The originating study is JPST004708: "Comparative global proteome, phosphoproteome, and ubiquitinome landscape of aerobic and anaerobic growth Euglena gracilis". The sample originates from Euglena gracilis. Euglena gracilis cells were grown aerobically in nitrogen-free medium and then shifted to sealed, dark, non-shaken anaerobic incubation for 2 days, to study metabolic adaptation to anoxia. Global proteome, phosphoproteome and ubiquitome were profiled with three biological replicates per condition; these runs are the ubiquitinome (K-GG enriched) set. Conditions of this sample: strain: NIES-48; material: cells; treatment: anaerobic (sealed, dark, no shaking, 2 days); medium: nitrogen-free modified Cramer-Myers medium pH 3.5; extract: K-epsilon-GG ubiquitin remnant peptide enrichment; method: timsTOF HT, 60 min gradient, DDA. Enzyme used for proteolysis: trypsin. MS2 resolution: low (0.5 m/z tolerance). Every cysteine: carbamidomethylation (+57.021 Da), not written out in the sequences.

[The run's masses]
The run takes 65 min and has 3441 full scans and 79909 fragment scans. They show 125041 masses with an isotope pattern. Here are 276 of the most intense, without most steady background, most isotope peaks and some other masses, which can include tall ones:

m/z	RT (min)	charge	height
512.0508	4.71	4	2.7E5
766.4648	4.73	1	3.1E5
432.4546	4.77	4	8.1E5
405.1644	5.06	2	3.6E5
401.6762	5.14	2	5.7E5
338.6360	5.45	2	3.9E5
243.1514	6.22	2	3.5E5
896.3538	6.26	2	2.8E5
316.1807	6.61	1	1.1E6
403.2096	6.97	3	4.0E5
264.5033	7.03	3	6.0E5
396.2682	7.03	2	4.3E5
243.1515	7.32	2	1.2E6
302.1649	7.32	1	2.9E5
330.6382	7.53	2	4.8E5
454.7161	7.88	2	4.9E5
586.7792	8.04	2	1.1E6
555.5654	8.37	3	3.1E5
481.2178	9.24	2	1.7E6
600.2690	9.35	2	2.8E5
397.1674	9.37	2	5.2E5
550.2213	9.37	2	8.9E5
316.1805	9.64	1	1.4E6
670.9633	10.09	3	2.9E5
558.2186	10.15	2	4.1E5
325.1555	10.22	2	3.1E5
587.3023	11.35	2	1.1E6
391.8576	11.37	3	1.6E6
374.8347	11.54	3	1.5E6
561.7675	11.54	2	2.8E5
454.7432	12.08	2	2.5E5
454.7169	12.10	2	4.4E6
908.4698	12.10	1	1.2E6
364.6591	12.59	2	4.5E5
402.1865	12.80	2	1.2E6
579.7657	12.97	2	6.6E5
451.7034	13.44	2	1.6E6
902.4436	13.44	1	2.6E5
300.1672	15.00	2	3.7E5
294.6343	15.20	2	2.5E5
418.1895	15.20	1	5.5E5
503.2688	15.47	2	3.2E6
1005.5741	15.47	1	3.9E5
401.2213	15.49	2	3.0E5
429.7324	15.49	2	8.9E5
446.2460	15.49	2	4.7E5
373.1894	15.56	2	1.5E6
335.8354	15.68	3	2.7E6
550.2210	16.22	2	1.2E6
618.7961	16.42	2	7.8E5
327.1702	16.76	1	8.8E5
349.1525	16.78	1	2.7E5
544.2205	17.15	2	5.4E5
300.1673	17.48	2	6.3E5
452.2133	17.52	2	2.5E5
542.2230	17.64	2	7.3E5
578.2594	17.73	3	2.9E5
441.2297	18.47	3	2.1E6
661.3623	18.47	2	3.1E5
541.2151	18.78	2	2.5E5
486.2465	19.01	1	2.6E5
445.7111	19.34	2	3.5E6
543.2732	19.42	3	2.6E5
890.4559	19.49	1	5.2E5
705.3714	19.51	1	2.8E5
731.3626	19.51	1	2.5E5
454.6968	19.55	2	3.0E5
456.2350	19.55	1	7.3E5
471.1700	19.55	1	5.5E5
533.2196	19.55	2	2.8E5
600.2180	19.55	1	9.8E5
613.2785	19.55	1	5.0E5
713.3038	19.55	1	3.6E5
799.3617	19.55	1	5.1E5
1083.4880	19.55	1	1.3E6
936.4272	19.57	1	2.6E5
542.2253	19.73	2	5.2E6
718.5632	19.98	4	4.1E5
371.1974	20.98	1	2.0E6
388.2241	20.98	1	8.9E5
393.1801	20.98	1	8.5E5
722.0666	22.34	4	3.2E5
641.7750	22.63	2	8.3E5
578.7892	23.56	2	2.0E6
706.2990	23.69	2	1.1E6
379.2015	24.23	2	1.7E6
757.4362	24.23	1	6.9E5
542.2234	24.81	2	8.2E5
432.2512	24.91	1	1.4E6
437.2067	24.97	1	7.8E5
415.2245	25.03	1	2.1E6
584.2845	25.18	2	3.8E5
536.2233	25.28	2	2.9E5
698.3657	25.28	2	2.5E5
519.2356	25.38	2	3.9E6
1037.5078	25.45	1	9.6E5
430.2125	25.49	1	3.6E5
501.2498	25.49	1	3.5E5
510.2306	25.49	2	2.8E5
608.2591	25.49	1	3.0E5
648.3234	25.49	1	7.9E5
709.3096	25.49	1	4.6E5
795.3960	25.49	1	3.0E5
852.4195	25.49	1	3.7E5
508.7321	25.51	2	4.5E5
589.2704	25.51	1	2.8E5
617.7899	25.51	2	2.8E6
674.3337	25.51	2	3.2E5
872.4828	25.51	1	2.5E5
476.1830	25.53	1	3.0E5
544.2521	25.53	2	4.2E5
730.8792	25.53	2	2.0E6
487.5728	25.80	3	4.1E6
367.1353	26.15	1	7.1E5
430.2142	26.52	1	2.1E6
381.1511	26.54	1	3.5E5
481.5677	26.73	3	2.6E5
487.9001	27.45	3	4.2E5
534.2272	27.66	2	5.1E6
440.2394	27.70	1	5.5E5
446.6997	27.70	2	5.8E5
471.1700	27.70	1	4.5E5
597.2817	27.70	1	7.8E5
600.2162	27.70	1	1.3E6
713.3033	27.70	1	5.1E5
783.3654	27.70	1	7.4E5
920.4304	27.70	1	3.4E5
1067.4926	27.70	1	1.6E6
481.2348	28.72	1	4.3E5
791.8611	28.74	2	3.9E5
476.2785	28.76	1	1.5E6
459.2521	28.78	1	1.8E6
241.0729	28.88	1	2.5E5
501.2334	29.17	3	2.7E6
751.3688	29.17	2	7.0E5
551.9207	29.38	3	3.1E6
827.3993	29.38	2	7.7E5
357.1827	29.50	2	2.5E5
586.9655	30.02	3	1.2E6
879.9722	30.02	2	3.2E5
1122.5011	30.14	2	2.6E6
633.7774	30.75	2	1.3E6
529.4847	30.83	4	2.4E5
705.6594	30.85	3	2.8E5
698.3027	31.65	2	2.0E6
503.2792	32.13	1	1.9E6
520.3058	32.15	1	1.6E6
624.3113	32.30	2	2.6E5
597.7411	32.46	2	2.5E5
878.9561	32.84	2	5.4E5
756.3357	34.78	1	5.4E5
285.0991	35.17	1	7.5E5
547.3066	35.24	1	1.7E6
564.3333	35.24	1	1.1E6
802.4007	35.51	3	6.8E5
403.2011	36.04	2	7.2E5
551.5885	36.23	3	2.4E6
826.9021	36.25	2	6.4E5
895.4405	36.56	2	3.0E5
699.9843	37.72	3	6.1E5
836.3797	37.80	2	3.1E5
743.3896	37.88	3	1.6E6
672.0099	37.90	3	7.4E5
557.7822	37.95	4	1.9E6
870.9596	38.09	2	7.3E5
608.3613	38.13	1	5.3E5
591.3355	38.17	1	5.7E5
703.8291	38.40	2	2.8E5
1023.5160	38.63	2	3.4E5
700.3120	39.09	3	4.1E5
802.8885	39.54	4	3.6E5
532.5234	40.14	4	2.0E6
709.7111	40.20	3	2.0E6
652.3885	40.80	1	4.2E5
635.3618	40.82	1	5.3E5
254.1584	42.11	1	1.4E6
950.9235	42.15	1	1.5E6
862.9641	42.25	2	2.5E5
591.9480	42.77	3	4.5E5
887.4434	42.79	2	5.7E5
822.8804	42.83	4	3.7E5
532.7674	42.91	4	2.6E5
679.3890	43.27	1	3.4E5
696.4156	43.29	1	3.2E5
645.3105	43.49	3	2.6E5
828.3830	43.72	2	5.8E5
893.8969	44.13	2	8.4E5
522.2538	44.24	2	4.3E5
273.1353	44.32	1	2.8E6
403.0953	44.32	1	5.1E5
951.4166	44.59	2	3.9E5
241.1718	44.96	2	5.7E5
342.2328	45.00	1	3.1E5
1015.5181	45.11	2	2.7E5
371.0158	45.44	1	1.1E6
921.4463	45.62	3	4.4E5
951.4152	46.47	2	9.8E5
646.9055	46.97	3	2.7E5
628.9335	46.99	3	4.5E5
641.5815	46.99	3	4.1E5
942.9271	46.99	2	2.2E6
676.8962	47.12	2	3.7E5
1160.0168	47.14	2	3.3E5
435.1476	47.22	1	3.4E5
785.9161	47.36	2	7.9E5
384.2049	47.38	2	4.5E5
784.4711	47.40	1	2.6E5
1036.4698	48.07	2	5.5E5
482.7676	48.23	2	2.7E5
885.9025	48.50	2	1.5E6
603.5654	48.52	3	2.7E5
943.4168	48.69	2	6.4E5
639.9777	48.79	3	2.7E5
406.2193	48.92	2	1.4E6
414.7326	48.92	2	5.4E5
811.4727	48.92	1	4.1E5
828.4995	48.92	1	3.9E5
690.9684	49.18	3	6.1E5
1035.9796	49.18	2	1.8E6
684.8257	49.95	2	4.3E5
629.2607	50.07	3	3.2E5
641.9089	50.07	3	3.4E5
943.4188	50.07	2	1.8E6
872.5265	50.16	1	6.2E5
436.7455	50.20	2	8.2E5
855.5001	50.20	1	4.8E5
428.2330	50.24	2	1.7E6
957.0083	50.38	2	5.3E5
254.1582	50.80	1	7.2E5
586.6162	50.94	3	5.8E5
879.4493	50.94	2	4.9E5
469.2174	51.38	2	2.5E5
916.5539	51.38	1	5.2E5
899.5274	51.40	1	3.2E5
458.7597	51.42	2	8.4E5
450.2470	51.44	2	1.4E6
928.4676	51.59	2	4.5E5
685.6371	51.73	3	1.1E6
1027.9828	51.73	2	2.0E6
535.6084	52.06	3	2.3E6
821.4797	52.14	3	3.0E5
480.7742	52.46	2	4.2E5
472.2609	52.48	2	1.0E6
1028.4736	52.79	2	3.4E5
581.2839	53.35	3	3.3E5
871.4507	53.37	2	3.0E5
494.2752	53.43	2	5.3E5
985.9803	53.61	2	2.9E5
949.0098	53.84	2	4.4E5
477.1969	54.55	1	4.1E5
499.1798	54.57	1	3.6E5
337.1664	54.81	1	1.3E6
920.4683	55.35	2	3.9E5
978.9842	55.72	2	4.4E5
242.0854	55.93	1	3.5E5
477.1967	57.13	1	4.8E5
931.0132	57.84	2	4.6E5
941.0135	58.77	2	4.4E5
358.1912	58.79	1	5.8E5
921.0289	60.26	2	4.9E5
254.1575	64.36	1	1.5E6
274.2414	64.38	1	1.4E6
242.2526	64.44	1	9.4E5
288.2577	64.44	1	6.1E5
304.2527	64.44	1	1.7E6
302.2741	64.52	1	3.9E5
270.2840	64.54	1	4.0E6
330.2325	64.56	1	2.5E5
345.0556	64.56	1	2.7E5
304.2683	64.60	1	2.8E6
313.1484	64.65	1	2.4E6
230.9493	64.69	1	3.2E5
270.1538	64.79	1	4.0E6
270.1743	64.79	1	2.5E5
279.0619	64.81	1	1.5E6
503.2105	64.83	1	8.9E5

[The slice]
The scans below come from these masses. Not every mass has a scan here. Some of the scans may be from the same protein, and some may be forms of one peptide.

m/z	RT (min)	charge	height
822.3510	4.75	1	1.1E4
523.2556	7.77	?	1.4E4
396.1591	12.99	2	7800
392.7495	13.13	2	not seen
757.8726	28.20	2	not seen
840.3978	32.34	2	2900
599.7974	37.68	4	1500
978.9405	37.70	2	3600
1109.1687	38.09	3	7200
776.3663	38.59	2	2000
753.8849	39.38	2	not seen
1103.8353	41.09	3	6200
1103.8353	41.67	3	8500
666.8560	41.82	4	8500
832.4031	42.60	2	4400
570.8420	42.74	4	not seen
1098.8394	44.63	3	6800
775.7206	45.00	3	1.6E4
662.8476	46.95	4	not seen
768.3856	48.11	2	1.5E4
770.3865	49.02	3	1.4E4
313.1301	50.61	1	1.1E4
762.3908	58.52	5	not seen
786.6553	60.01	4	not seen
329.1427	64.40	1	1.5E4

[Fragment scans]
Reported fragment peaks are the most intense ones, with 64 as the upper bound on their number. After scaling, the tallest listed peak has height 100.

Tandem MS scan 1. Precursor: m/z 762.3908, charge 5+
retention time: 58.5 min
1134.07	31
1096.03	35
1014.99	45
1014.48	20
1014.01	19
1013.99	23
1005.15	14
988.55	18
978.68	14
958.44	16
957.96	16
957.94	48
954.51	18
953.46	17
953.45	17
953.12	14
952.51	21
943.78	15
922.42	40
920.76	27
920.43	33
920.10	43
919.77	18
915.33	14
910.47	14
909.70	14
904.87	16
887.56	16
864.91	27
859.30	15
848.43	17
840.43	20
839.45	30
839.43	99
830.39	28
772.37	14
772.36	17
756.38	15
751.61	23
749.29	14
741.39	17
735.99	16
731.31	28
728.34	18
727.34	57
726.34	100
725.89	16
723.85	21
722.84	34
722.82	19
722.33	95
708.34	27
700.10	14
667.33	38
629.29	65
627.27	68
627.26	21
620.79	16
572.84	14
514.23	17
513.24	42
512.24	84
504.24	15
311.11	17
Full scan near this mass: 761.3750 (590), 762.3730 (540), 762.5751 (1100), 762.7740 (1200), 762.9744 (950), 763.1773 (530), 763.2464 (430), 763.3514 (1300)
Labelled peaks: 512.24 = y4 | 627.27 = y5 | 726.34 = y6 | 839.43 = y7 | 952.51 = y8 | 1134.07 = y19^2 | 756.38 = y19^3 | 504.24 = b9^2 | 629.29 = b11^2 | 722.33 = b12^2 | 922.42 = b16^2 | 957.94 = b17^2 | 1013.99 = b18^2 | 920.10 = b23^3 | 708.34 = y6-H2O | 1005.15 = b18-H2O^2 | 727.34 = y6+i
Peptide: HCGGLRVLNSYWVNADAIYKYFEVILVDPMHK [90%]
Protein: Ribosomal protein L15 (A0A7L5NT13, Euglena gracilis)

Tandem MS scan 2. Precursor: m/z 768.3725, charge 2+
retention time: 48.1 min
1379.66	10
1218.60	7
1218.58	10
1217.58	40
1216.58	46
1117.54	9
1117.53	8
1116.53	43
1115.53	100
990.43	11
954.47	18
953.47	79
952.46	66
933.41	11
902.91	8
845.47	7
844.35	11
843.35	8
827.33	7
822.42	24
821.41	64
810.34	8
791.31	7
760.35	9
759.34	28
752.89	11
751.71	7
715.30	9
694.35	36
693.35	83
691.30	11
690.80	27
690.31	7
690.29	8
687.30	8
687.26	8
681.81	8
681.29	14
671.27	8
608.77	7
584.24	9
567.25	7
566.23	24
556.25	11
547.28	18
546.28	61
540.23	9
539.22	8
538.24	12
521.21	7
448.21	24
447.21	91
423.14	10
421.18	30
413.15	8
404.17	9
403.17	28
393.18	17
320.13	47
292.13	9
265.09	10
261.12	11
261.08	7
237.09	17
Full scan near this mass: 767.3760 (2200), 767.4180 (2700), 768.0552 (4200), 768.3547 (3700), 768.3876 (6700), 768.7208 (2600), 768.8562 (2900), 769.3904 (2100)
Labelled peaks: 261.12 = y2 | 447.21 = y3 | 546.28 = y4 | 693.35 = y5 | 821.41 = y6 | 952.46 = y7 | 1115.53 = y8 | 1216.58 = y9 | 608.77 = y9^2 | 1379.66 = y10 | 690.80 = y10^2 | 320.13 = b3 | 421.18 = b4 | 584.24 = b5 | 715.30 = b6 | 843.35 = b7 | 990.43 = b8 | 681.29 = y10-H2O^2 | 403.17 = b4-H2O | 566.23 = b5-H2O | 292.13 = a3 | 393.18 = a4 | 556.25 = a5 | 687.26 = a6 | 759.34 = parent-H2O^2 | 404.17 = b4-H2O+i | 448.21 = y3+i | 547.28 = y4+i | 694.35 = y5+i | 822.42 = y6+i | 1116.53 = y8+i | 1217.58 = y9+i
Peptide: GVYTYMQFVWNK [99%]
Protein: Ribosomal protein L15 (A0A7L5NT13, Euglena gracilis)

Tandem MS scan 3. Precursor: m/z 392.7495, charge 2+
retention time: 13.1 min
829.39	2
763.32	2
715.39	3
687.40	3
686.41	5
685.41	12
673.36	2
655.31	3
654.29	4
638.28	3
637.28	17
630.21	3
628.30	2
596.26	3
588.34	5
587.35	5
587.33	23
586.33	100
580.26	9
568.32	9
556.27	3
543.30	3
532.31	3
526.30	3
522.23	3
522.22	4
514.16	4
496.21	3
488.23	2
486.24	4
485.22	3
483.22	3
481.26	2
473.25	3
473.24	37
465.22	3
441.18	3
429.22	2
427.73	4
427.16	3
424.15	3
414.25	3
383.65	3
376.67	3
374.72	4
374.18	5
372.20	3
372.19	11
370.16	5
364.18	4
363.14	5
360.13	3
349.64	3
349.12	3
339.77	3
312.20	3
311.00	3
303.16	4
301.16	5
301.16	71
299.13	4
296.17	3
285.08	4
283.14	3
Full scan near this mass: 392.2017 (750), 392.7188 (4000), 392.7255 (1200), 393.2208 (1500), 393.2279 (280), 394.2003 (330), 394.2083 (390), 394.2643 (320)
Labelled peaks: 301.16 = y3 | 372.19 = y4 | 473.24 = y5 | 586.33 = y6 | 685.41 = y7 | 283.14 = y3-H2O | 568.32 = y6-H2O | 587.33 = y6+i | 686.41 = y7+i
Peptide: VVITAPGK [99%]
Protein: Glyceraldehyde-3-phosphate dehydrogenase (A0A0S3IUP6, Euglena gracilis)

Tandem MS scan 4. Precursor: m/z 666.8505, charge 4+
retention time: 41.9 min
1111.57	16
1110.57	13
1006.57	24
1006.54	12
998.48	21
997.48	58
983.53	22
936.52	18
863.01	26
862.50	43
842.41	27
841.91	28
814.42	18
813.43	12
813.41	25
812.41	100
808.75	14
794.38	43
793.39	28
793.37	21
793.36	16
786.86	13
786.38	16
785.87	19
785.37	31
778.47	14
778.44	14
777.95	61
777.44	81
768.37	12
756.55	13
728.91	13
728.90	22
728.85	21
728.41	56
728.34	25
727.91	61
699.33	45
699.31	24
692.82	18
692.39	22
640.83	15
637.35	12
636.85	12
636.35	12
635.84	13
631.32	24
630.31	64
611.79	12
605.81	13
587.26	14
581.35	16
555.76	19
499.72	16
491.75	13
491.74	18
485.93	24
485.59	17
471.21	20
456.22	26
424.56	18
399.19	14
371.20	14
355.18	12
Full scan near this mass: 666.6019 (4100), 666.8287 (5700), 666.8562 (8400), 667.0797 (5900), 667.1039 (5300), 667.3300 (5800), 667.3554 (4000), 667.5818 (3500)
Labelled peaks: 581.35 = y5 | 1006.57 = y9 | 692.82 = y13^2 | 728.41 = y14^2 | 785.37 = y15^2 | 841.91 = y16^2 | 983.53 = y19^2 | 699.33 = b6 | 812.41 = b7 | 491.74 = b9^2 | 640.83 = b12^2 | 794.38 = b7-H2O | 777.44 = b15-H2O^2 | 813.41 = b7+i
Peptide: NPKPFDIVAINAGSM[Oxidation]SPEQAAHLLK [90%]
Protein: Glyceraldehyde-3-phosphate dehydrogenase (A0A0S3IUP6, Euglena gracilis)

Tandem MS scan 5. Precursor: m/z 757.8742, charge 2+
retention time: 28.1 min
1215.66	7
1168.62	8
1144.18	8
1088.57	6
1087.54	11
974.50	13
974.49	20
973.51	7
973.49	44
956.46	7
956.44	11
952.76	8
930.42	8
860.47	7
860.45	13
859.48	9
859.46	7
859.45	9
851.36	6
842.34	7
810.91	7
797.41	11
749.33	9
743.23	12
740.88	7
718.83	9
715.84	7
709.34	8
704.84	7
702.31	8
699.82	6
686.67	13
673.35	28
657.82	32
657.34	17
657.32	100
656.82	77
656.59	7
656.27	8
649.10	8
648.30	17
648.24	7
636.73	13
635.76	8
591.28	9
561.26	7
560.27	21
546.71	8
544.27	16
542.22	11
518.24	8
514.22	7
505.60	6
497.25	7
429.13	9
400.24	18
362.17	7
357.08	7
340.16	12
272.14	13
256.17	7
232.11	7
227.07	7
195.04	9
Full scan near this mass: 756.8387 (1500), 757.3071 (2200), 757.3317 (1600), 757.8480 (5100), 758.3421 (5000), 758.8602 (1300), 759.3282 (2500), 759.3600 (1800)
Labelled peaks: 400.24 = y3 | 560.27 = y4 | 673.35 = y5 | 859.48 = y6 | 973.49 = y7 | 544.27 = y8^2 | 1215.66 = y9 | 657.32 = y10^2 | 429.13 = b4 | 542.22 = b5 | 656.27 = b6 | 842.34 = b7 | 956.44 = y7-NH3 | 514.22 = a5 | 272.14 = y2 or a3 | 561.26 = y4+i
Peptide: SDPEINWICKPR [99%]
Protein: Ribosomal protein L15 (A0A7L5NT13, Euglena gracilis)

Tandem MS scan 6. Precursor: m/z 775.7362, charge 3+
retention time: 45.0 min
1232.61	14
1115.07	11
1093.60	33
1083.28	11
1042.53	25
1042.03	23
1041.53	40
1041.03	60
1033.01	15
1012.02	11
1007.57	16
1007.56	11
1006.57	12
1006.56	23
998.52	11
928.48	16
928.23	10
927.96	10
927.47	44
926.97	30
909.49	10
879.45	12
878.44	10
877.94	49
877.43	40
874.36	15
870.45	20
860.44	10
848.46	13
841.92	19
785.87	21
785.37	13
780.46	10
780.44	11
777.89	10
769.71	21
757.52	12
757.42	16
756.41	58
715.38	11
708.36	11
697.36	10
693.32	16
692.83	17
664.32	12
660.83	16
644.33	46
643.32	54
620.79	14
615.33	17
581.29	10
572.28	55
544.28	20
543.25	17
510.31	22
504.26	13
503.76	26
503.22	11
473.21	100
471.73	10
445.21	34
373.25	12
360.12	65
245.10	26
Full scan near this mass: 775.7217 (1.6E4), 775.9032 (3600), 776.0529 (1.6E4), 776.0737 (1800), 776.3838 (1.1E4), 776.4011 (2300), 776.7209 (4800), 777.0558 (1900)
Compared with scan 4, this peptide measures about 339.19 Da lighter. The peaks in common include that scan's y5, y9, y13^2 and y16^2. Shifted by that mass: scan 4's b6 to 360.12 (b3 here), b7 to 473.21 (b4 here).
Labelled peaks: 373.25 = y3 | 510.31 = y4 | 581.29 = y5 | 780.44 = y7 | 909.49 = y8 | 1006.56 = y9 | 503.76 = y9^2 | 1093.60 = y10 | 620.79 = y11^2 | 664.32 = y12^2 | 692.83 = y13^2 | 785.87 = y15^2 | 841.92 = y16^2 | 877.94 = y17^2 | 927.47 = y18^2 | 1041.03 = y20^2 | 1115.07 = y21^2 | 245.10 = b2 | 360.12 = b3 | 473.21 = b4 | 572.28 = b5 | 643.32 = b6 | 756.41 = b7 | 870.45 = b8 | 998.52 = b10 | 543.25 = b11^2 | 1232.61 = b12 | 445.21 = a4 | 544.28 = a5 | 615.33 = a6 | 769.71 = parent-H2O^3 | 757.42 = b7+i
Peptide: PFDIVAINAGSM[Oxidation]SPEQAAHLLK [99%]
Protein: Glyceraldehyde-3-phosphate dehydrogenase (A0A0S3IUP6, Euglena gracilis)

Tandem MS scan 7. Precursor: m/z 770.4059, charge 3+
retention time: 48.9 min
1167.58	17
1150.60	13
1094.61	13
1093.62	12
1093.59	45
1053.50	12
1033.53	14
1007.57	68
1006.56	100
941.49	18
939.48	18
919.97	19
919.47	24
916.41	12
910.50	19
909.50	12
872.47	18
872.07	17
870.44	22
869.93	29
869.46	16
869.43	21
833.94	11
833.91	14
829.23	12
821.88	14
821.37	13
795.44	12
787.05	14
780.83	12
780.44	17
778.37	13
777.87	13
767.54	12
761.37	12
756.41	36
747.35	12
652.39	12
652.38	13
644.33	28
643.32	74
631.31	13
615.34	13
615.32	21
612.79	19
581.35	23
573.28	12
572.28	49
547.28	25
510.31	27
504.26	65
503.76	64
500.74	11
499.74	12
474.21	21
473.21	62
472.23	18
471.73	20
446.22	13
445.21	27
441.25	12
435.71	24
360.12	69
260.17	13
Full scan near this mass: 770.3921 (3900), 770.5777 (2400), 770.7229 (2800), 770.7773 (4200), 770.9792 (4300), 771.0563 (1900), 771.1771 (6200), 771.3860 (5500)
Against scan 6, this peptide measures about 15.99 Da lighter. Recurring here: that scan's b7, b8, y4, y5, y7, y8, y9 and y10. Shifted by that mass, divided by the ion's charge: scan 6's y11^2 to 612.79, y15^2 to 777.87, y16^2 to 833.91, y17^2 to 869.93, y18^2 to 919.47.
Labelled peaks: 260.17 = y2 | 510.31 = y4 | 581.35 = y5 | 652.38 = y6 | 780.44 = y7 | 909.50 = y8 | 1006.56 = y9 | 504.26 = y9^2 | 1093.59 = y10 | 547.28 = y10^2 | 612.79 = y11^2 | 777.87 = y15^2 | 833.91 = y16^2 | 869.93 = y17^2 | 919.47 = y18^2 | 1033.53 = y20^2 | 360.12 = b3 | 473.21 = b4 | 572.28 = b5 | 643.32 = b6 | 756.41 = b7 | 870.44 = b8 | 941.49 = b9 | 445.21 = a4 | 615.32 = a6 | 474.21 = b4+i | 573.28 = b5+i | 644.33 = b6+i | 1007.57 = y9+i
Peptide: PFDIVAINAGSMSPEQAAHLLK [99%]
Protein: Glyceraldehyde-3-phosphate dehydrogenase (A0A0S3IUP6, Euglena gracilis)

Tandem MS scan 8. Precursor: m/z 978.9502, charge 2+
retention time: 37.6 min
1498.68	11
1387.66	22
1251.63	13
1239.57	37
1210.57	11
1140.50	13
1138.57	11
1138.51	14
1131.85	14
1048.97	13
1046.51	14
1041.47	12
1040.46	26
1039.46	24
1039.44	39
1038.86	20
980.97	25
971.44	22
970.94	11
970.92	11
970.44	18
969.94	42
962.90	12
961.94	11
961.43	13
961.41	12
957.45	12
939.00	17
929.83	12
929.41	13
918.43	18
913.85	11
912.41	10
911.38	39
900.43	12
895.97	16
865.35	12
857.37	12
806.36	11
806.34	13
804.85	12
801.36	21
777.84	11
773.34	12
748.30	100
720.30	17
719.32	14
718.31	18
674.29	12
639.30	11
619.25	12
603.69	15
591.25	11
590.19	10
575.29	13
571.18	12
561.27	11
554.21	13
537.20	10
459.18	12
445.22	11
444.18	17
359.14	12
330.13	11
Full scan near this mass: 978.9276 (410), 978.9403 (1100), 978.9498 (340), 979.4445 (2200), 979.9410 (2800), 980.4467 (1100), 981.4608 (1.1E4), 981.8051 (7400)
Labelled peaks: 459.18 = y4 | 590.19 = y5 | 748.30 = y7 | 911.38 = y8 | 1039.44 = y9 | 1138.51 = y10 | 1239.57 = y11 | 929.41 = y16^2 | 571.18 = b5 | 718.31 = b6 | 918.43 = b8 | 1046.51 = b9 | 1498.68 = b13 | 554.21 = b5-NH3 | 801.36 = b7-H2O | 900.43 = b8-H2O | 969.94 = parent-H2O^2 | 912.41 = y8+i
Peptide: VLDENFTVQYGTMTTTH [99%]
Protein: Glyceraldehyde-3-phosphate dehydrogenase (A0A0S3IUP6, Euglena gracilis)

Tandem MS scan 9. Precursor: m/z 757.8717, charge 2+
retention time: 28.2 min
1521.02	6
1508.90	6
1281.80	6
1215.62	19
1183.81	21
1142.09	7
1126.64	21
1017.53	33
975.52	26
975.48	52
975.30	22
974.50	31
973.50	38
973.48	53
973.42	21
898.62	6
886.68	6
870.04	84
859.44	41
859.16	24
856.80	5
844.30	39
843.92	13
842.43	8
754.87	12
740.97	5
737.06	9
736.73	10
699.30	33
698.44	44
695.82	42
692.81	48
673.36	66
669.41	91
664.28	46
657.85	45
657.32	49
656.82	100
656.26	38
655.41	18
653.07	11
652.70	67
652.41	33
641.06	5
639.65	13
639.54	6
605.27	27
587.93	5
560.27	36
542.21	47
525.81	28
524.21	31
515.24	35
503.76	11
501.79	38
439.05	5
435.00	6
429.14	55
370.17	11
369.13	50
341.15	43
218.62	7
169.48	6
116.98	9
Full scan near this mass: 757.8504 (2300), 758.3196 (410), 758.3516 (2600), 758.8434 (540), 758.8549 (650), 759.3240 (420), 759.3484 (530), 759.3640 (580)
Same precursor as scan 5 and at about the same time. The peaks in common include scan 5's b4, b5, b6, y4, y5, y6, y7 and y9.
Labelled peaks: 560.27 = y4 | 673.36 = y5 | 859.44 = y6 | 973.48 = y7 | 1215.62 = y9 | 656.82 = y10^2 | 429.14 = b4 | 542.21 = b5 | 656.26 = b6 | 655.41 = y5-H2O | 524.21 = b5-H2O | 842.43 = b7 or y6-NH3
Peptide: SDPEINWICKPR [99%]
Protein: Ribosomal protein L15 (A0A7L5NT13, Euglena gracilis)

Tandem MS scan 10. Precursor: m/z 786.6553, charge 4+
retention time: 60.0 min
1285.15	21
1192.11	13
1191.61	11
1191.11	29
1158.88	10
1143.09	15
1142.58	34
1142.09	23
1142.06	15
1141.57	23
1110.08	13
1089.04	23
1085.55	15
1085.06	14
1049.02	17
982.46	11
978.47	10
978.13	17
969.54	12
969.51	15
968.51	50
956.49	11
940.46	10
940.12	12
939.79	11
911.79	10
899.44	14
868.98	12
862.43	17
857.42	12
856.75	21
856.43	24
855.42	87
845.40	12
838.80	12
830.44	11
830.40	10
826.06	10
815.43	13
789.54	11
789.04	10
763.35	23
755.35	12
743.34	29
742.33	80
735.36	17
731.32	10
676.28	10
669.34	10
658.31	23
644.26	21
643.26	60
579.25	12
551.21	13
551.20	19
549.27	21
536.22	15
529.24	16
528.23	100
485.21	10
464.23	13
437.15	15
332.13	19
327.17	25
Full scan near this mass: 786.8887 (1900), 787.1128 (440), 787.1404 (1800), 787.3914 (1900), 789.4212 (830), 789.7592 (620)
Labelled peaks: 528.23 = y4 | 643.26 = y5 | 742.33 = y6 | 855.42 = y7 | 968.51 = y8 | 899.44 = y14^2 | 956.49 = y15^2 | 1049.02 = y17^2 | 1141.57 = y19^2 | 1191.11 = y20^2 | 327.17 = b3 | 763.35 = b6 | 862.43 = b7 | 755.35 = b13^2 | 1089.04 = b18^2 | 845.40 = b7-NH3 | 549.27 = a5 | 735.36 = a6 | 529.24 = y4+i | 644.26 = y5+i | 743.34 = y6+i | 856.43 = y7+i | 969.51 = y8+i
Peptide: VLNSYWVNADAIYKYFEVILVDPM[Oxidation]HK [98%]
Protein: Ribosomal protein L15 (A0A7L5NT13, Euglena gracilis)

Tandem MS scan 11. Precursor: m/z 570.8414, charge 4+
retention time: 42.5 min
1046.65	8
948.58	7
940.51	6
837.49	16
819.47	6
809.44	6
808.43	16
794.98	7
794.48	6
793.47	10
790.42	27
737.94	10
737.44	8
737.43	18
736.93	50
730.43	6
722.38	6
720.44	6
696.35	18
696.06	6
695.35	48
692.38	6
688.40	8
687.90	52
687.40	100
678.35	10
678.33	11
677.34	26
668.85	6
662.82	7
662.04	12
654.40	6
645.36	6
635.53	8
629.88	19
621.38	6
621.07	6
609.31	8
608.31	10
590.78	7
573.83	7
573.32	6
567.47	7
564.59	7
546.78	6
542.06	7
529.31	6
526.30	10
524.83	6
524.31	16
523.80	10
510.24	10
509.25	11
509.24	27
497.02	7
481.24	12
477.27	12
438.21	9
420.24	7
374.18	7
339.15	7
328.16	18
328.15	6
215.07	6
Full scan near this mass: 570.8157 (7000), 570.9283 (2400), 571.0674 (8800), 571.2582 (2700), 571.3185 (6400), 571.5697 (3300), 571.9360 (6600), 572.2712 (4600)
Labelled peaks: 477.27 = y4 | 720.44 = y6 | 819.47 = y7 | 1046.65 = y9 | 573.32 = y10^2 | 629.88 = y11^2 | 687.40 = y12^2 | 736.93 = y13^2 | 793.47 = y14^2 | 837.49 = y15^2 | 662.04 = y18^3 | 509.24 = b5 | 608.31 = b6 | 695.35 = b7 | 808.43 = b8 | 677.34 = b7-H2O | 790.42 = b8-H2O | 481.24 = a5 | 809.44 = b8+i
Peptide: VPTPNVSIVDLVVKVDKKTTK [99%]
Protein: Glyceraldehyde-3-phosphate dehydrogenase (A0A0S3IUP6, Euglena gracilis)

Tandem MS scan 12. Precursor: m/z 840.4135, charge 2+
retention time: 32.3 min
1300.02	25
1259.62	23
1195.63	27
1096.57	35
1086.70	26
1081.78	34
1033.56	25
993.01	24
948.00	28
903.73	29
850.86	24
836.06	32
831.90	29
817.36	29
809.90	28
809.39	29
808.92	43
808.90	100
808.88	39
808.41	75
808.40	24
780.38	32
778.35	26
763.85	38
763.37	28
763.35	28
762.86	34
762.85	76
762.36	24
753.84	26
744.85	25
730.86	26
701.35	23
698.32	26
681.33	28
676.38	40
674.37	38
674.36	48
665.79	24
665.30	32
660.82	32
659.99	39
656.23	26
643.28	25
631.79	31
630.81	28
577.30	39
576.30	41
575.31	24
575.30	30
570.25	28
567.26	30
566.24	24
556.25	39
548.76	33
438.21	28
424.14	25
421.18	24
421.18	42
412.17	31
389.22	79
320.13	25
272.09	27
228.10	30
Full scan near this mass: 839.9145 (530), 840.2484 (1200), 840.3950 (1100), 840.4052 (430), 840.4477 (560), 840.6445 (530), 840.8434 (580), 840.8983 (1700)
Against scan 2, the neutral mass is about 144.08 Da heavier. Recurring here: that scan's b3 and b4. Shifted by that mass, divided by the ion's charge: scan 2's y7 to 1096.57 (y8 here), y8 to 1259.62 (y9 here), y10^2 to 762.85 (y11^2 here).
Labelled peaks: 389.22 = y3 | 575.30 = y4 | 674.36 = y5 | 1096.57 = y8 | 548.76 = y8^2 | 1259.62 = y9 | 630.81 = y9^2 | 681.33 = y10^2 | 762.85 = y11^2 | 320.13 = b3 | 421.18 = b4 | 566.24 = b5-H2O | 567.26 = b5-NH3 | 556.25 = a5
Peptide: GVYTYM[Oxidation]QFVWNKK [99%]
Protein: Ribosomal protein L15 (A0A7L5NT13, Euglena gracilis)

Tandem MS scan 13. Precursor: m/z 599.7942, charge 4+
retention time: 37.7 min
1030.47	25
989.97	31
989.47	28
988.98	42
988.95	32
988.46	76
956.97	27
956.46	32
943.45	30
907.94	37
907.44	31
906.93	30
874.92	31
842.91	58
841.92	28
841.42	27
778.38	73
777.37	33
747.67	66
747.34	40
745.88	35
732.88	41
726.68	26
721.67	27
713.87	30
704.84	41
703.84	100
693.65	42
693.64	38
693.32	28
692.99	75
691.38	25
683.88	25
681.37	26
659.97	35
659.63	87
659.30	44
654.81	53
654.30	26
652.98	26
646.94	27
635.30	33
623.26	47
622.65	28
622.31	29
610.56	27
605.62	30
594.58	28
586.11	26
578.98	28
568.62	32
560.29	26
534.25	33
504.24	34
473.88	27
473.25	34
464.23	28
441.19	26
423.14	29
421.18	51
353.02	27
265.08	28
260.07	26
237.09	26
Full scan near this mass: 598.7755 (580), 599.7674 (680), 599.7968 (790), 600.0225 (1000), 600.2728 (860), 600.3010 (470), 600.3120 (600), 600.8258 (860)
Labelled peaks: 623.26 = y5 | 654.81 = y10^2 | 703.84 = y11^2 | 777.37 = y12^2 | 841.92 = y13^2 | 907.44 = y14^2 | 693.32 = y16^3 | 747.67 = y17^3 | 421.18 = y3 or b4 | 659.30 = y15^3 or b16^3 | 988.46 = y15^2 or b16^2
Peptide: GVYTYMQFVWNKKQSDVM[Oxidation]R [99%]
Protein: Ribosomal protein L15 (A0A7L5NT13, Euglena gracilis)

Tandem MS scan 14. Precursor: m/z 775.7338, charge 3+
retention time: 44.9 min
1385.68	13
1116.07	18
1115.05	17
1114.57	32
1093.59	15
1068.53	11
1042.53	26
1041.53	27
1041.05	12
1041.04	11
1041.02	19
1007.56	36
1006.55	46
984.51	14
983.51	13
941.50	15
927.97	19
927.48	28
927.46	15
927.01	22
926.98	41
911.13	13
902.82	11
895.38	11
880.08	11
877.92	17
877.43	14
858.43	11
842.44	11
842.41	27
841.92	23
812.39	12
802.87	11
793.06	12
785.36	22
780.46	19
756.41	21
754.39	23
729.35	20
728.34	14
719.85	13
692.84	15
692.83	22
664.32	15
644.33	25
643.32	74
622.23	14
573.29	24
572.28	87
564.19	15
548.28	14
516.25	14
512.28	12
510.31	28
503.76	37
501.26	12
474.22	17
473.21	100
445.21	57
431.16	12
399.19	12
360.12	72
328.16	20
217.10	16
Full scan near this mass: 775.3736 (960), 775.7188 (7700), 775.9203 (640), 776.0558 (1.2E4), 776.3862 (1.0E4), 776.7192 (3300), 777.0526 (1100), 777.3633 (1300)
Same precursor as scan 6 and at about the same time. Recurring here: that scan's y9, y9^2, y10, y12^2, y13^2, y16^2, y17^2 and y18^2.
Labelled peaks: 510.31 = y4 | 780.46 = y7 | 1006.55 = y9 | 503.76 = y9^2 | 1093.59 = y10 | 664.32 = y12^2 | 692.83 = y13^2 | 728.34 = y14^2 | 785.36 = y15^2 | 841.92 = y16^2 | 877.92 = y17^2 | 926.98 = y18^2 | 983.51 = y19^2 | 1041.53 = y20^2 | 1114.57 = y21^2 | 360.12 = b3 | 473.21 = b4 | 572.28 = b5 | 643.32 = b6 | 756.41 = b7 | 941.50 = b9 | 1068.53 = b11-NH3 | 217.10 = a2 | 445.21 = a4 | 474.22 = b4+i | 573.29 = b5+i | 644.33 = b6+i | 1007.56 = y9+i
Peptide: PFDIVAINAGSM[Oxidation]SPEQAAHLLK [99%]
Protein: Glyceraldehyde-3-phosphate dehydrogenase (A0A0S3IUP6, Euglena gracilis)

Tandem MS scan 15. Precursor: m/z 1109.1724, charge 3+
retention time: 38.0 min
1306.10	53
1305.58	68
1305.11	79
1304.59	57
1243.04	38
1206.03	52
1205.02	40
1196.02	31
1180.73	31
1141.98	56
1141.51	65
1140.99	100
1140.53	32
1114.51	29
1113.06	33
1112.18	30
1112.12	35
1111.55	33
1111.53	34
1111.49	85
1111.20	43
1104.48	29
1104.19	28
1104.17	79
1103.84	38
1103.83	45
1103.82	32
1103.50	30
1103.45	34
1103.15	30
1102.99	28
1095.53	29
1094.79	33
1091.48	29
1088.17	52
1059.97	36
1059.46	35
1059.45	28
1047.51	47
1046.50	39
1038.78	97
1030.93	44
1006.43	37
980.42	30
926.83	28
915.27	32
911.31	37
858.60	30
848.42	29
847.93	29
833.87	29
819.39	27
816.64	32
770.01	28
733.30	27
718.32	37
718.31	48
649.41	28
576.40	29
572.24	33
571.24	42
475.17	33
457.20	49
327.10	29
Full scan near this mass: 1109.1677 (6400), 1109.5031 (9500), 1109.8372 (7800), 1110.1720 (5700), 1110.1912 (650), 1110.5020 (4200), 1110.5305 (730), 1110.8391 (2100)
Against scan 8, this peptide measures about 1368.61 Da heavier. Shared peaks include that scan's b5, b6 and b9.
Labelled peaks: 848.42 = y7 | 980.42 = y17^2 | 1030.93 = y18^2 | 1059.46 = y19^2 | 1140.99 = y20^2 | 1205.02 = y21^2 | 1304.59 = y23^2 | 1038.78 = y27^3 | 457.20 = b4 | 571.24 = b5 | 718.31 = b6 | 819.39 = b7 | 1046.50 = b9 | 1102.99 = b19^2 | 1104.48 = y10-NH3
Peptide: VLDENFTVQYGTM[Oxidation]TTTHSYTGDQM[Oxidation]ILDGR [90%]
Protein: Glyceraldehyde-3-phosphate dehydrogenase (A0A0S3IUP6, Euglena gracilis)

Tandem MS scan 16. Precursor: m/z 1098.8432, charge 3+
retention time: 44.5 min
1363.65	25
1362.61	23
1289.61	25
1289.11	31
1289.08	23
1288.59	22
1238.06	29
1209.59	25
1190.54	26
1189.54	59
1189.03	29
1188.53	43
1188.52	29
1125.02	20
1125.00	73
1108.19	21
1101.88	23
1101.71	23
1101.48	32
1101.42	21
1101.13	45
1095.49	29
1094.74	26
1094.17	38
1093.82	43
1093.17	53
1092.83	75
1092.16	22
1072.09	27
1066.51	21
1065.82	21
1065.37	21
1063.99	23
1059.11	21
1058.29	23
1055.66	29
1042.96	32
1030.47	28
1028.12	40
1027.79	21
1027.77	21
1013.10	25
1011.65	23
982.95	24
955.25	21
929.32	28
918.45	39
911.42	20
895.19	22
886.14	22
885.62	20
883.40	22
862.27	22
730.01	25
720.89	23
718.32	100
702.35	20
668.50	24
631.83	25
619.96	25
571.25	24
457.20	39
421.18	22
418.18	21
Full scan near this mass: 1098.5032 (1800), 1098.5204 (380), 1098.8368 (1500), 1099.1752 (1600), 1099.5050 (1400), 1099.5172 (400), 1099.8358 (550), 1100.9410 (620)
Labelled peaks: 1042.96 = y19^2 | 1125.00 = y20^2 | 1188.53 = y21^2 | 1238.06 = y22^2 | 1289.08 = y23^2 | 1362.61 = y24^2 | 1028.12 = y27^3 | 1065.82 = y28^3 | 457.20 = b4 | 571.25 = b5 | 718.32 = b6 | 918.45 = b8 | 1209.59 = b10 | 1095.49 = b19^2 | 1092.83 = parent-H2O^3
Peptide: VLDENFTVQYGTMTTTHSYTGDQMILDGR with an M+1 precursor [85%]; other [15%]
Protein: Glyceraldehyde-3-phosphate dehydrogenase (A0A0S3IUP6, Euglena gracilis)

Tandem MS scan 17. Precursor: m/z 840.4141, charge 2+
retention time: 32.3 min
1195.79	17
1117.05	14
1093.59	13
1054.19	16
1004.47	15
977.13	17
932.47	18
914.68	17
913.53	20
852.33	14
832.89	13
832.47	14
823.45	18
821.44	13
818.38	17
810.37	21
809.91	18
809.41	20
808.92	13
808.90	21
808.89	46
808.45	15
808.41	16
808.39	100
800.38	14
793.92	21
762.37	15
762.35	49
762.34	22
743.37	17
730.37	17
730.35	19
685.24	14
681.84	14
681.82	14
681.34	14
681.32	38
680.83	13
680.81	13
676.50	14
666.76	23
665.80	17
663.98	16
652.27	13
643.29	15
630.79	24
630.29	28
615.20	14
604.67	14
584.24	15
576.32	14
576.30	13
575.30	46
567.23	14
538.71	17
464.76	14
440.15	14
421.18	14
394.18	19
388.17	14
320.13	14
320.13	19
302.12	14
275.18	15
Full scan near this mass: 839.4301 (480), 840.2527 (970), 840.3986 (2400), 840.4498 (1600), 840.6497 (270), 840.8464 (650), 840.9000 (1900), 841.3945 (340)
Same precursor as scan 12 and at about the same time. The peaks in common include that scan's b3, b4, y4, y10^2 and y11^2.
Labelled peaks: 275.18 = y2 | 575.30 = y4 | 821.44 = y6 | 630.29 = y9^2 | 681.32 = y10^2 | 762.35 = y11^2 | 320.13 = b3 | 421.18 = b4 | 584.24 = b5 | 932.47 = y7-NH3 | 302.12 = b3-H2O | 576.30 = y4+i
Peptide: GVYTYM[Oxidation]QFVWNKK [90%]
Protein: Ribosomal protein L15 (A0A7L5NT13, Euglena gracilis)

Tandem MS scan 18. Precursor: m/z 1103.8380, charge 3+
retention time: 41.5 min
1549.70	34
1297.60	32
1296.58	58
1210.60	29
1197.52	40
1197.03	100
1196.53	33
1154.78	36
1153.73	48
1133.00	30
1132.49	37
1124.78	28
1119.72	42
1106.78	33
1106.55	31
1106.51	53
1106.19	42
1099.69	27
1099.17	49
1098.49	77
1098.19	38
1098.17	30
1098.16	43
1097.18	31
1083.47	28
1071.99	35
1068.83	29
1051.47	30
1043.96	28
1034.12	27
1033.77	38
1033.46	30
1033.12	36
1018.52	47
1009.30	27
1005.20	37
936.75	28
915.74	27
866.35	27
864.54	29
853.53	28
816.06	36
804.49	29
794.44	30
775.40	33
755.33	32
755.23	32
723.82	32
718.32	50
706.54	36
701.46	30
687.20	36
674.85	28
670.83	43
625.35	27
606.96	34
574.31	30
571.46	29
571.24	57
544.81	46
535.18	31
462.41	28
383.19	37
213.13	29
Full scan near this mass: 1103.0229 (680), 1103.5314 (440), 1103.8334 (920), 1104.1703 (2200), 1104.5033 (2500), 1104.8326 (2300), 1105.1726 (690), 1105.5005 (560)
Relative to scan 15, the neutral mass is about 16.00 Da lighter. Recurring here: that scan's b5 and b6. Shifted by that mass, divided by the ion's charge: scan 15's y19^2 to 1051.47, y20^2 to 1132.49, y21^2 to 1197.03, y23^2 to 1296.58, y27^3 to 1033.12.
Labelled peaks: 1051.47 = y19^2 | 1132.49 = y20^2 | 1197.03 = y21^2 | 1296.58 = y23^2 | 1033.12 = y27^3 | 213.13 = b2 | 571.24 = b5 | 718.32 = b6 | 701.46 = b6-NH3 or y19^3 | 1098.16 = parent-H2O^3
Peptide: VLDENFTVQYGTMTTTHSYTGDQM[Oxidation]ILDGR [70%]; VLDENFTVQYGTM[Oxidation]TTTHSYTGDQMILDGR [15%]
Protein: Glyceraldehyde-3-phosphate dehydrogenase (A0A0S3IUP6, Euglena gracilis)

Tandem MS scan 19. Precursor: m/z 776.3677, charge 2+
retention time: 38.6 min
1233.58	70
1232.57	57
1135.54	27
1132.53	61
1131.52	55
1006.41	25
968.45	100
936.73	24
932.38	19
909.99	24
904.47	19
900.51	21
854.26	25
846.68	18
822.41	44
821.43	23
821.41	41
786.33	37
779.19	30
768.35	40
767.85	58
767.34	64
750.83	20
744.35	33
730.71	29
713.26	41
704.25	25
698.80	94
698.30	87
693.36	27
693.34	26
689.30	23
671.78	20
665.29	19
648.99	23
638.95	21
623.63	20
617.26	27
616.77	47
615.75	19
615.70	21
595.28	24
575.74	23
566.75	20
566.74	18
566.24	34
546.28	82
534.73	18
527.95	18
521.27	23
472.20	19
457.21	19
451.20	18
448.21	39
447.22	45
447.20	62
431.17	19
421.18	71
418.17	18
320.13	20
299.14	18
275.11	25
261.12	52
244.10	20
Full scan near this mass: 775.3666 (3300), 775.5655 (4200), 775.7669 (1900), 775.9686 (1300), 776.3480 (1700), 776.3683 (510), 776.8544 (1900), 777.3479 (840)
Relative to scan 2, the neutral mass is about 15.99 Da heavier. Shared peaks include scan 2's b3, b4, y2, y3, y4, y5 and y6. Moved by the same mass, divided by the ion's charge: that scan's b8 to 1006.41, y7 to 968.45, y8 to 1131.52, y9 to 1232.57, y9^2 to 616.77.
Labelled peaks: 261.12 = y2 | 447.20 = y3 | 546.28 = y4 | 693.36 = y5 | 821.41 = y6 | 968.45 = y7 | 1131.52 = y8 | 1232.57 = y9 | 616.77 = y9^2 | 698.80 = y10^2 | 320.13 = b3 | 421.18 = b4 | 1006.41 = b8 | 244.10 = y2-NH3 | 713.26 = b6-H2O | 566.24 = b5-H2O or y8^2 | 767.34 = parent-H2O^2
Peptide: GVYTYM[Oxidation]QFVWNK [99%]
Protein: Ribosomal protein L15 (A0A7L5NT13, Euglena gracilis)

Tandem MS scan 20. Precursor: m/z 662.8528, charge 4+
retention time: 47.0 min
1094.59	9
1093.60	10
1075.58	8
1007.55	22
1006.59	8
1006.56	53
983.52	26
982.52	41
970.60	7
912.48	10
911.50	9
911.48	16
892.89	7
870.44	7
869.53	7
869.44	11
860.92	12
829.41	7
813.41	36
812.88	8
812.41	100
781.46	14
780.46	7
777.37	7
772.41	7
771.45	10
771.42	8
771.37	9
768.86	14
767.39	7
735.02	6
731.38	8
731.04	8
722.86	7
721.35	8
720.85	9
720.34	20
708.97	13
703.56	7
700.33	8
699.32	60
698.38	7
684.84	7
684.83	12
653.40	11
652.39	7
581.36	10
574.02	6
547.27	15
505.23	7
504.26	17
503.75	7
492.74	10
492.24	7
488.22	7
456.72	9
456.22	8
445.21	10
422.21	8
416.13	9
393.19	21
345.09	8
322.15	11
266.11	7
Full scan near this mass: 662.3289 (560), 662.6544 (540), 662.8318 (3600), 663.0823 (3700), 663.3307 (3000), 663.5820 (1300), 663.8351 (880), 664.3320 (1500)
Compared with scan 4, the neutral mass is about 15.99 Da lighter. Recurring here: that scan's b6, b7, y5 and y9. Shifted by that mass, divided by the ion's charge: that scan's y13^2 to 684.83, y14^2 to 720.34, y15^2 to 777.37.
Labelled peaks: 581.36 = y5 | 652.39 = y6 | 780.46 = y7 | 1006.56 = y9 | 503.75 = y9^2 | 1093.60 = y10 | 547.27 = y10^2 | 684.83 = y13^2 | 720.34 = y14^2 | 777.37 = y15^2 | 869.44 = y17^2 | 699.32 = b6 | 812.41 = b7 | 911.48 = b8 | 456.22 = b8^2 | 982.52 = b9 | 1075.58 = y10-H2O | 322.15 = b3-H2O | 812.88 = b16-H2O^2 | 700.33 = b6+i | 983.52 = b9+i
Peptide: NPKPFDIVAINAGSMSPEQAAHLLK [99%]
Protein: Glyceraldehyde-3-phosphate dehydrogenase (A0A0S3IUP6, Euglena gracilis)

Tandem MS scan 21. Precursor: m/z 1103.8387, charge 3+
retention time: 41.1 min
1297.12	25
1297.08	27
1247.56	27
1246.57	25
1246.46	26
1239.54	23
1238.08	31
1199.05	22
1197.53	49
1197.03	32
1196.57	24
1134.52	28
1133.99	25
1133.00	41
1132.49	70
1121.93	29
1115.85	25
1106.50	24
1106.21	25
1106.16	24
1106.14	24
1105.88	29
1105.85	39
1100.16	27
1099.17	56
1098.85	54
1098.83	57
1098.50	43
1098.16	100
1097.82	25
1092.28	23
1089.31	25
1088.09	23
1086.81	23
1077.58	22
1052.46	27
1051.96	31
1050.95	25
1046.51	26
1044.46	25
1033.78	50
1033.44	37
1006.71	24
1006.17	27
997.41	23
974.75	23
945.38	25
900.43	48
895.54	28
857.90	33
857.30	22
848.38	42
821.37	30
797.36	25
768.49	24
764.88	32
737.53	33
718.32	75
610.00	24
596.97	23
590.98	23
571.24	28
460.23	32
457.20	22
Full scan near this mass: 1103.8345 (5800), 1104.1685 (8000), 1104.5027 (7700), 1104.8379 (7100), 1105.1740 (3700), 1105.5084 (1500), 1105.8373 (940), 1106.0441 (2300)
Against scan 15, the neutral mass is about 16.00 Da lighter. Recurring here: that scan's b4, b5, b6 and b9. Shifted by that mass, divided by the ion's charge: that scan's y20^2 to 1132.49, y21^2 to 1196.57, y23^2 to 1297.08, y27^3 to 1033.44.
Labelled peaks: 460.23 = y4 | 1105.85 = y10 | 797.36 = y14^2 | 848.38 = y15^2 | 1050.95 = y19^2 | 1132.49 = y20^2 | 1196.57 = y21^2 | 1246.46 = y22^2 | 1297.08 = y23^2 | 1033.44 = y27^3 | 457.20 = b4 | 571.24 = b5 | 718.32 = b6 | 1046.51 = b9 | 1239.54 = b22^2 | 1098.16 = parent-H2O^3
Peptide: VLDENFTVQYGTM[Oxidation]TTTHSYTGDQMILDGR [80%]; VLDENFTVQYGTMTTTHSYTGDQM[Oxidation]ILDGR [5%]
Protein: Glyceraldehyde-3-phosphate dehydrogenase (A0A0S3IUP6, Euglena gracilis)

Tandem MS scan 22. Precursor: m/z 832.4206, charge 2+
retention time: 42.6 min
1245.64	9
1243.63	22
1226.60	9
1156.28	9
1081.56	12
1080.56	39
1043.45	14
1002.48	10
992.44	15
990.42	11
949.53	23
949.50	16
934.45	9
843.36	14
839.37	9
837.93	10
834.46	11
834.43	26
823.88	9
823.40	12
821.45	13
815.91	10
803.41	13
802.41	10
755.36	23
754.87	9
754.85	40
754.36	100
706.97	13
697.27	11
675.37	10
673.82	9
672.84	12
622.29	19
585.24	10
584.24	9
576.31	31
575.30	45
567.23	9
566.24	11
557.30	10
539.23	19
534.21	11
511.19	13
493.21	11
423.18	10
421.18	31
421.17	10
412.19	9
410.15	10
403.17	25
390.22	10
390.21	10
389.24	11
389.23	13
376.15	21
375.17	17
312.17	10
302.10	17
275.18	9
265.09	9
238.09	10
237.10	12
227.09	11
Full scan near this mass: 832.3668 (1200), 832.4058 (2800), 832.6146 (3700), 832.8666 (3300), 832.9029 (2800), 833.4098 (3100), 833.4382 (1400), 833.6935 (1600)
Relative to scan 12, this peptide measures about 15.99 Da lighter. Recurring here: that scan's b4, y3 and y4. Shifted by that mass, divided by the ion's charge: scan 12's y8 to 1080.56, y9 to 1243.63, y10^2 to 672.84.
Labelled peaks: 275.18 = y2 | 389.23 = y3 | 575.30 = y4 | 821.45 = y6 | 949.53 = y7 | 1080.56 = y8 | 1243.63 = y9 | 622.29 = y9^2 | 672.84 = y10^2 | 754.36 = y11^2 | 421.18 = b4 | 584.24 = b5 | 843.36 = b7 | 990.42 = b8 | 557.30 = y4-H2O | 1226.60 = y9-NH3 | 302.10 = b3-H2O | 403.17 = b4-H2O | 566.24 = b5-H2O | 697.27 = b6-H2O | 823.40 = parent-H2O^2 | 1081.56 = y8+i
Peptide: GVYTYMQFVWNKK [99%]
Protein: Ribosomal protein L15 (A0A7L5NT13, Euglena gracilis)

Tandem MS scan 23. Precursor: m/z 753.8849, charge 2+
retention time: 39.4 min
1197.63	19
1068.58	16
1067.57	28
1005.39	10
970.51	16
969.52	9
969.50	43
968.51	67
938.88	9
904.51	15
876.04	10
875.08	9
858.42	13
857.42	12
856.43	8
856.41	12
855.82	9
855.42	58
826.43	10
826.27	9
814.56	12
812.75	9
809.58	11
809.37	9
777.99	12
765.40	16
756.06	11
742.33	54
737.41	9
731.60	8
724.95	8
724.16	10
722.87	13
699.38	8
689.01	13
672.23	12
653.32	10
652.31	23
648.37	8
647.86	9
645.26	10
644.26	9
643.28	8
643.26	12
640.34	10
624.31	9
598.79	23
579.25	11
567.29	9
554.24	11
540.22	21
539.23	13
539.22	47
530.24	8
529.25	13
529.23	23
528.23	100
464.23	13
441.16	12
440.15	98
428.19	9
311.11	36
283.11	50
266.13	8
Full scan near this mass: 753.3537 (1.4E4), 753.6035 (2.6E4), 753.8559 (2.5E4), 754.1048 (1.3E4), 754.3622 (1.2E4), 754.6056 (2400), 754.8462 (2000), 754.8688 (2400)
Compared with scan 10, the neutral mass is about 1636.84 Da lighter. The peaks in common include scan 10's y4, y5, y6, y7 and y8.
Labelled peaks: 528.23 = y4 | 643.26 = y5 | 742.33 = y6 | 855.42 = y7 | 428.19 = y7^2 | 968.51 = y8 | 1067.57 = y9 | 598.79 = y10^2 | 311.11 = b2 | 440.15 = b3 | 539.22 = b4 | 652.31 = b5 | 765.40 = b6 | 266.13 = y2-H2O | 283.11 = a2 | 624.31 = a5 | 737.41 = a6 | 441.16 = b3+i | 529.23 = y4+i | 653.32 = b5+i | 969.50 = y8+i | 1068.58 = y9+i
Peptide: YFEVILVDPM[Oxidation]HK [99%]
Protein: Ribosomal protein L15 (A0A7L5NT13, Euglena gracilis)

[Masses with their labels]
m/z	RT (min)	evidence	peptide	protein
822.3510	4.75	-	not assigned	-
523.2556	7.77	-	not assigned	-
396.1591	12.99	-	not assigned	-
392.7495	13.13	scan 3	VVITAPGK	Glyceraldehyde-3-phosphate dehydrogenase (A0A0S3IUP6)
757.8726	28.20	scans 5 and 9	SDPEINWICKPR	Ribosomal protein L15 (A0A7L5NT13)
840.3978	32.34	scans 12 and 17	GVYTYM[Oxidation]QFVWNKK	Ribosomal protein L15 (A0A7L5NT13)
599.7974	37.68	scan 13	GVYTYMQFVWNKKQSDVM[Oxidation]R	Ribosomal protein L15 (A0A7L5NT13)
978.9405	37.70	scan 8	VLDENFTVQYGTMTTTH	Glyceraldehyde-3-phosphate dehydrogenase (A0A0S3IUP6)
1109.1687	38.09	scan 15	VLDENFTVQYGTM[Oxidation]TTTHSYTGDQM[Oxidation]ILDGR	Glyceraldehyde-3-phosphate dehydrogenase (A0A0S3IUP6)
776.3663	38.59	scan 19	GVYTYM[Oxidation]QFVWNK	Ribosomal protein L15 (A0A7L5NT13)
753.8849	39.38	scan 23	YFEVILVDPM[Oxidation]HK	Ribosomal protein L15 (A0A7L5NT13)
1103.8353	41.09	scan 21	VLDENFTVQYGTM[Oxidation]TTTHSYTGDQMILDGR (site uncertain)	Glyceraldehyde-3-phosphate dehydrogenase (A0A0S3IUP6)
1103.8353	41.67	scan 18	VLDENFTVQYGTMTTTHSYTGDQM[Oxidation]ILDGR (site uncertain)	Glyceraldehyde-3-phosphate dehydrogenase (A0A0S3IUP6)
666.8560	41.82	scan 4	NPKPFDIVAINAGSM[Oxidation]SPEQAAHLLK	Glyceraldehyde-3-phosphate dehydrogenase (A0A0S3IUP6)
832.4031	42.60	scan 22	GVYTYMQFVWNKK	Ribosomal protein L15 (A0A7L5NT13)
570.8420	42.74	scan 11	VPTPNVSIVDLVVKVDKKTTK	Glyceraldehyde-3-phosphate dehydrogenase (A0A0S3IUP6)
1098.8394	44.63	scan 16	VLDENFTVQYGTMTTTHSYTGDQMILDGR with an M+1 precursor	Glyceraldehyde-3-phosphate dehydrogenase (A0A0S3IUP6)
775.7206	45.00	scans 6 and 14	PFDIVAINAGSM[Oxidation]SPEQAAHLLK	Glyceraldehyde-3-phosphate dehydrogenase (A0A0S3IUP6)
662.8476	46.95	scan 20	NPKPFDIVAINAGSMSPEQAAHLLK	Glyceraldehyde-3-phosphate dehydrogenase (A0A0S3IUP6)
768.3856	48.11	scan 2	GVYTYMQFVWNK	Ribosomal protein L15 (A0A7L5NT13)
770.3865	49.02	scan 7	PFDIVAINAGSMSPEQAAHLLK	Glyceraldehyde-3-phosphate dehydrogenase (A0A0S3IUP6)
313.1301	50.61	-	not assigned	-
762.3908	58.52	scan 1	HCGGLRVLNSYWVNADAIYKYFEVILVDPMHK	Ribosomal protein L15 (A0A7L5NT13)
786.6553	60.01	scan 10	VLNSYWVNADAIYKYFEVILVDPM[Oxidation]HK	Ribosomal protein L15 (A0A7L5NT13)
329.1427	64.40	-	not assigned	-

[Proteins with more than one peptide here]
- Scans 1, 2, 5, 9, 10, 12, 13, 17, 19, 22 and 23: 7 peptides of Ribosomal protein L15 (A0A7L5NT13, Euglena gracilis). These scans cover residues 2-20, 109-140 and 144-155 of its 204 residues.
- Scans 3, 4, 6, 7, 8, 11, 14, 15, 16, 18, 20 and 21: 6 peptides of Glyceraldehyde-3-phosphate dehydrogenase (A0A0S3IUP6, Euglena gracilis). These scans cover residues 149-173, 244-251, 289-317 and 360-380 of its 460 residues.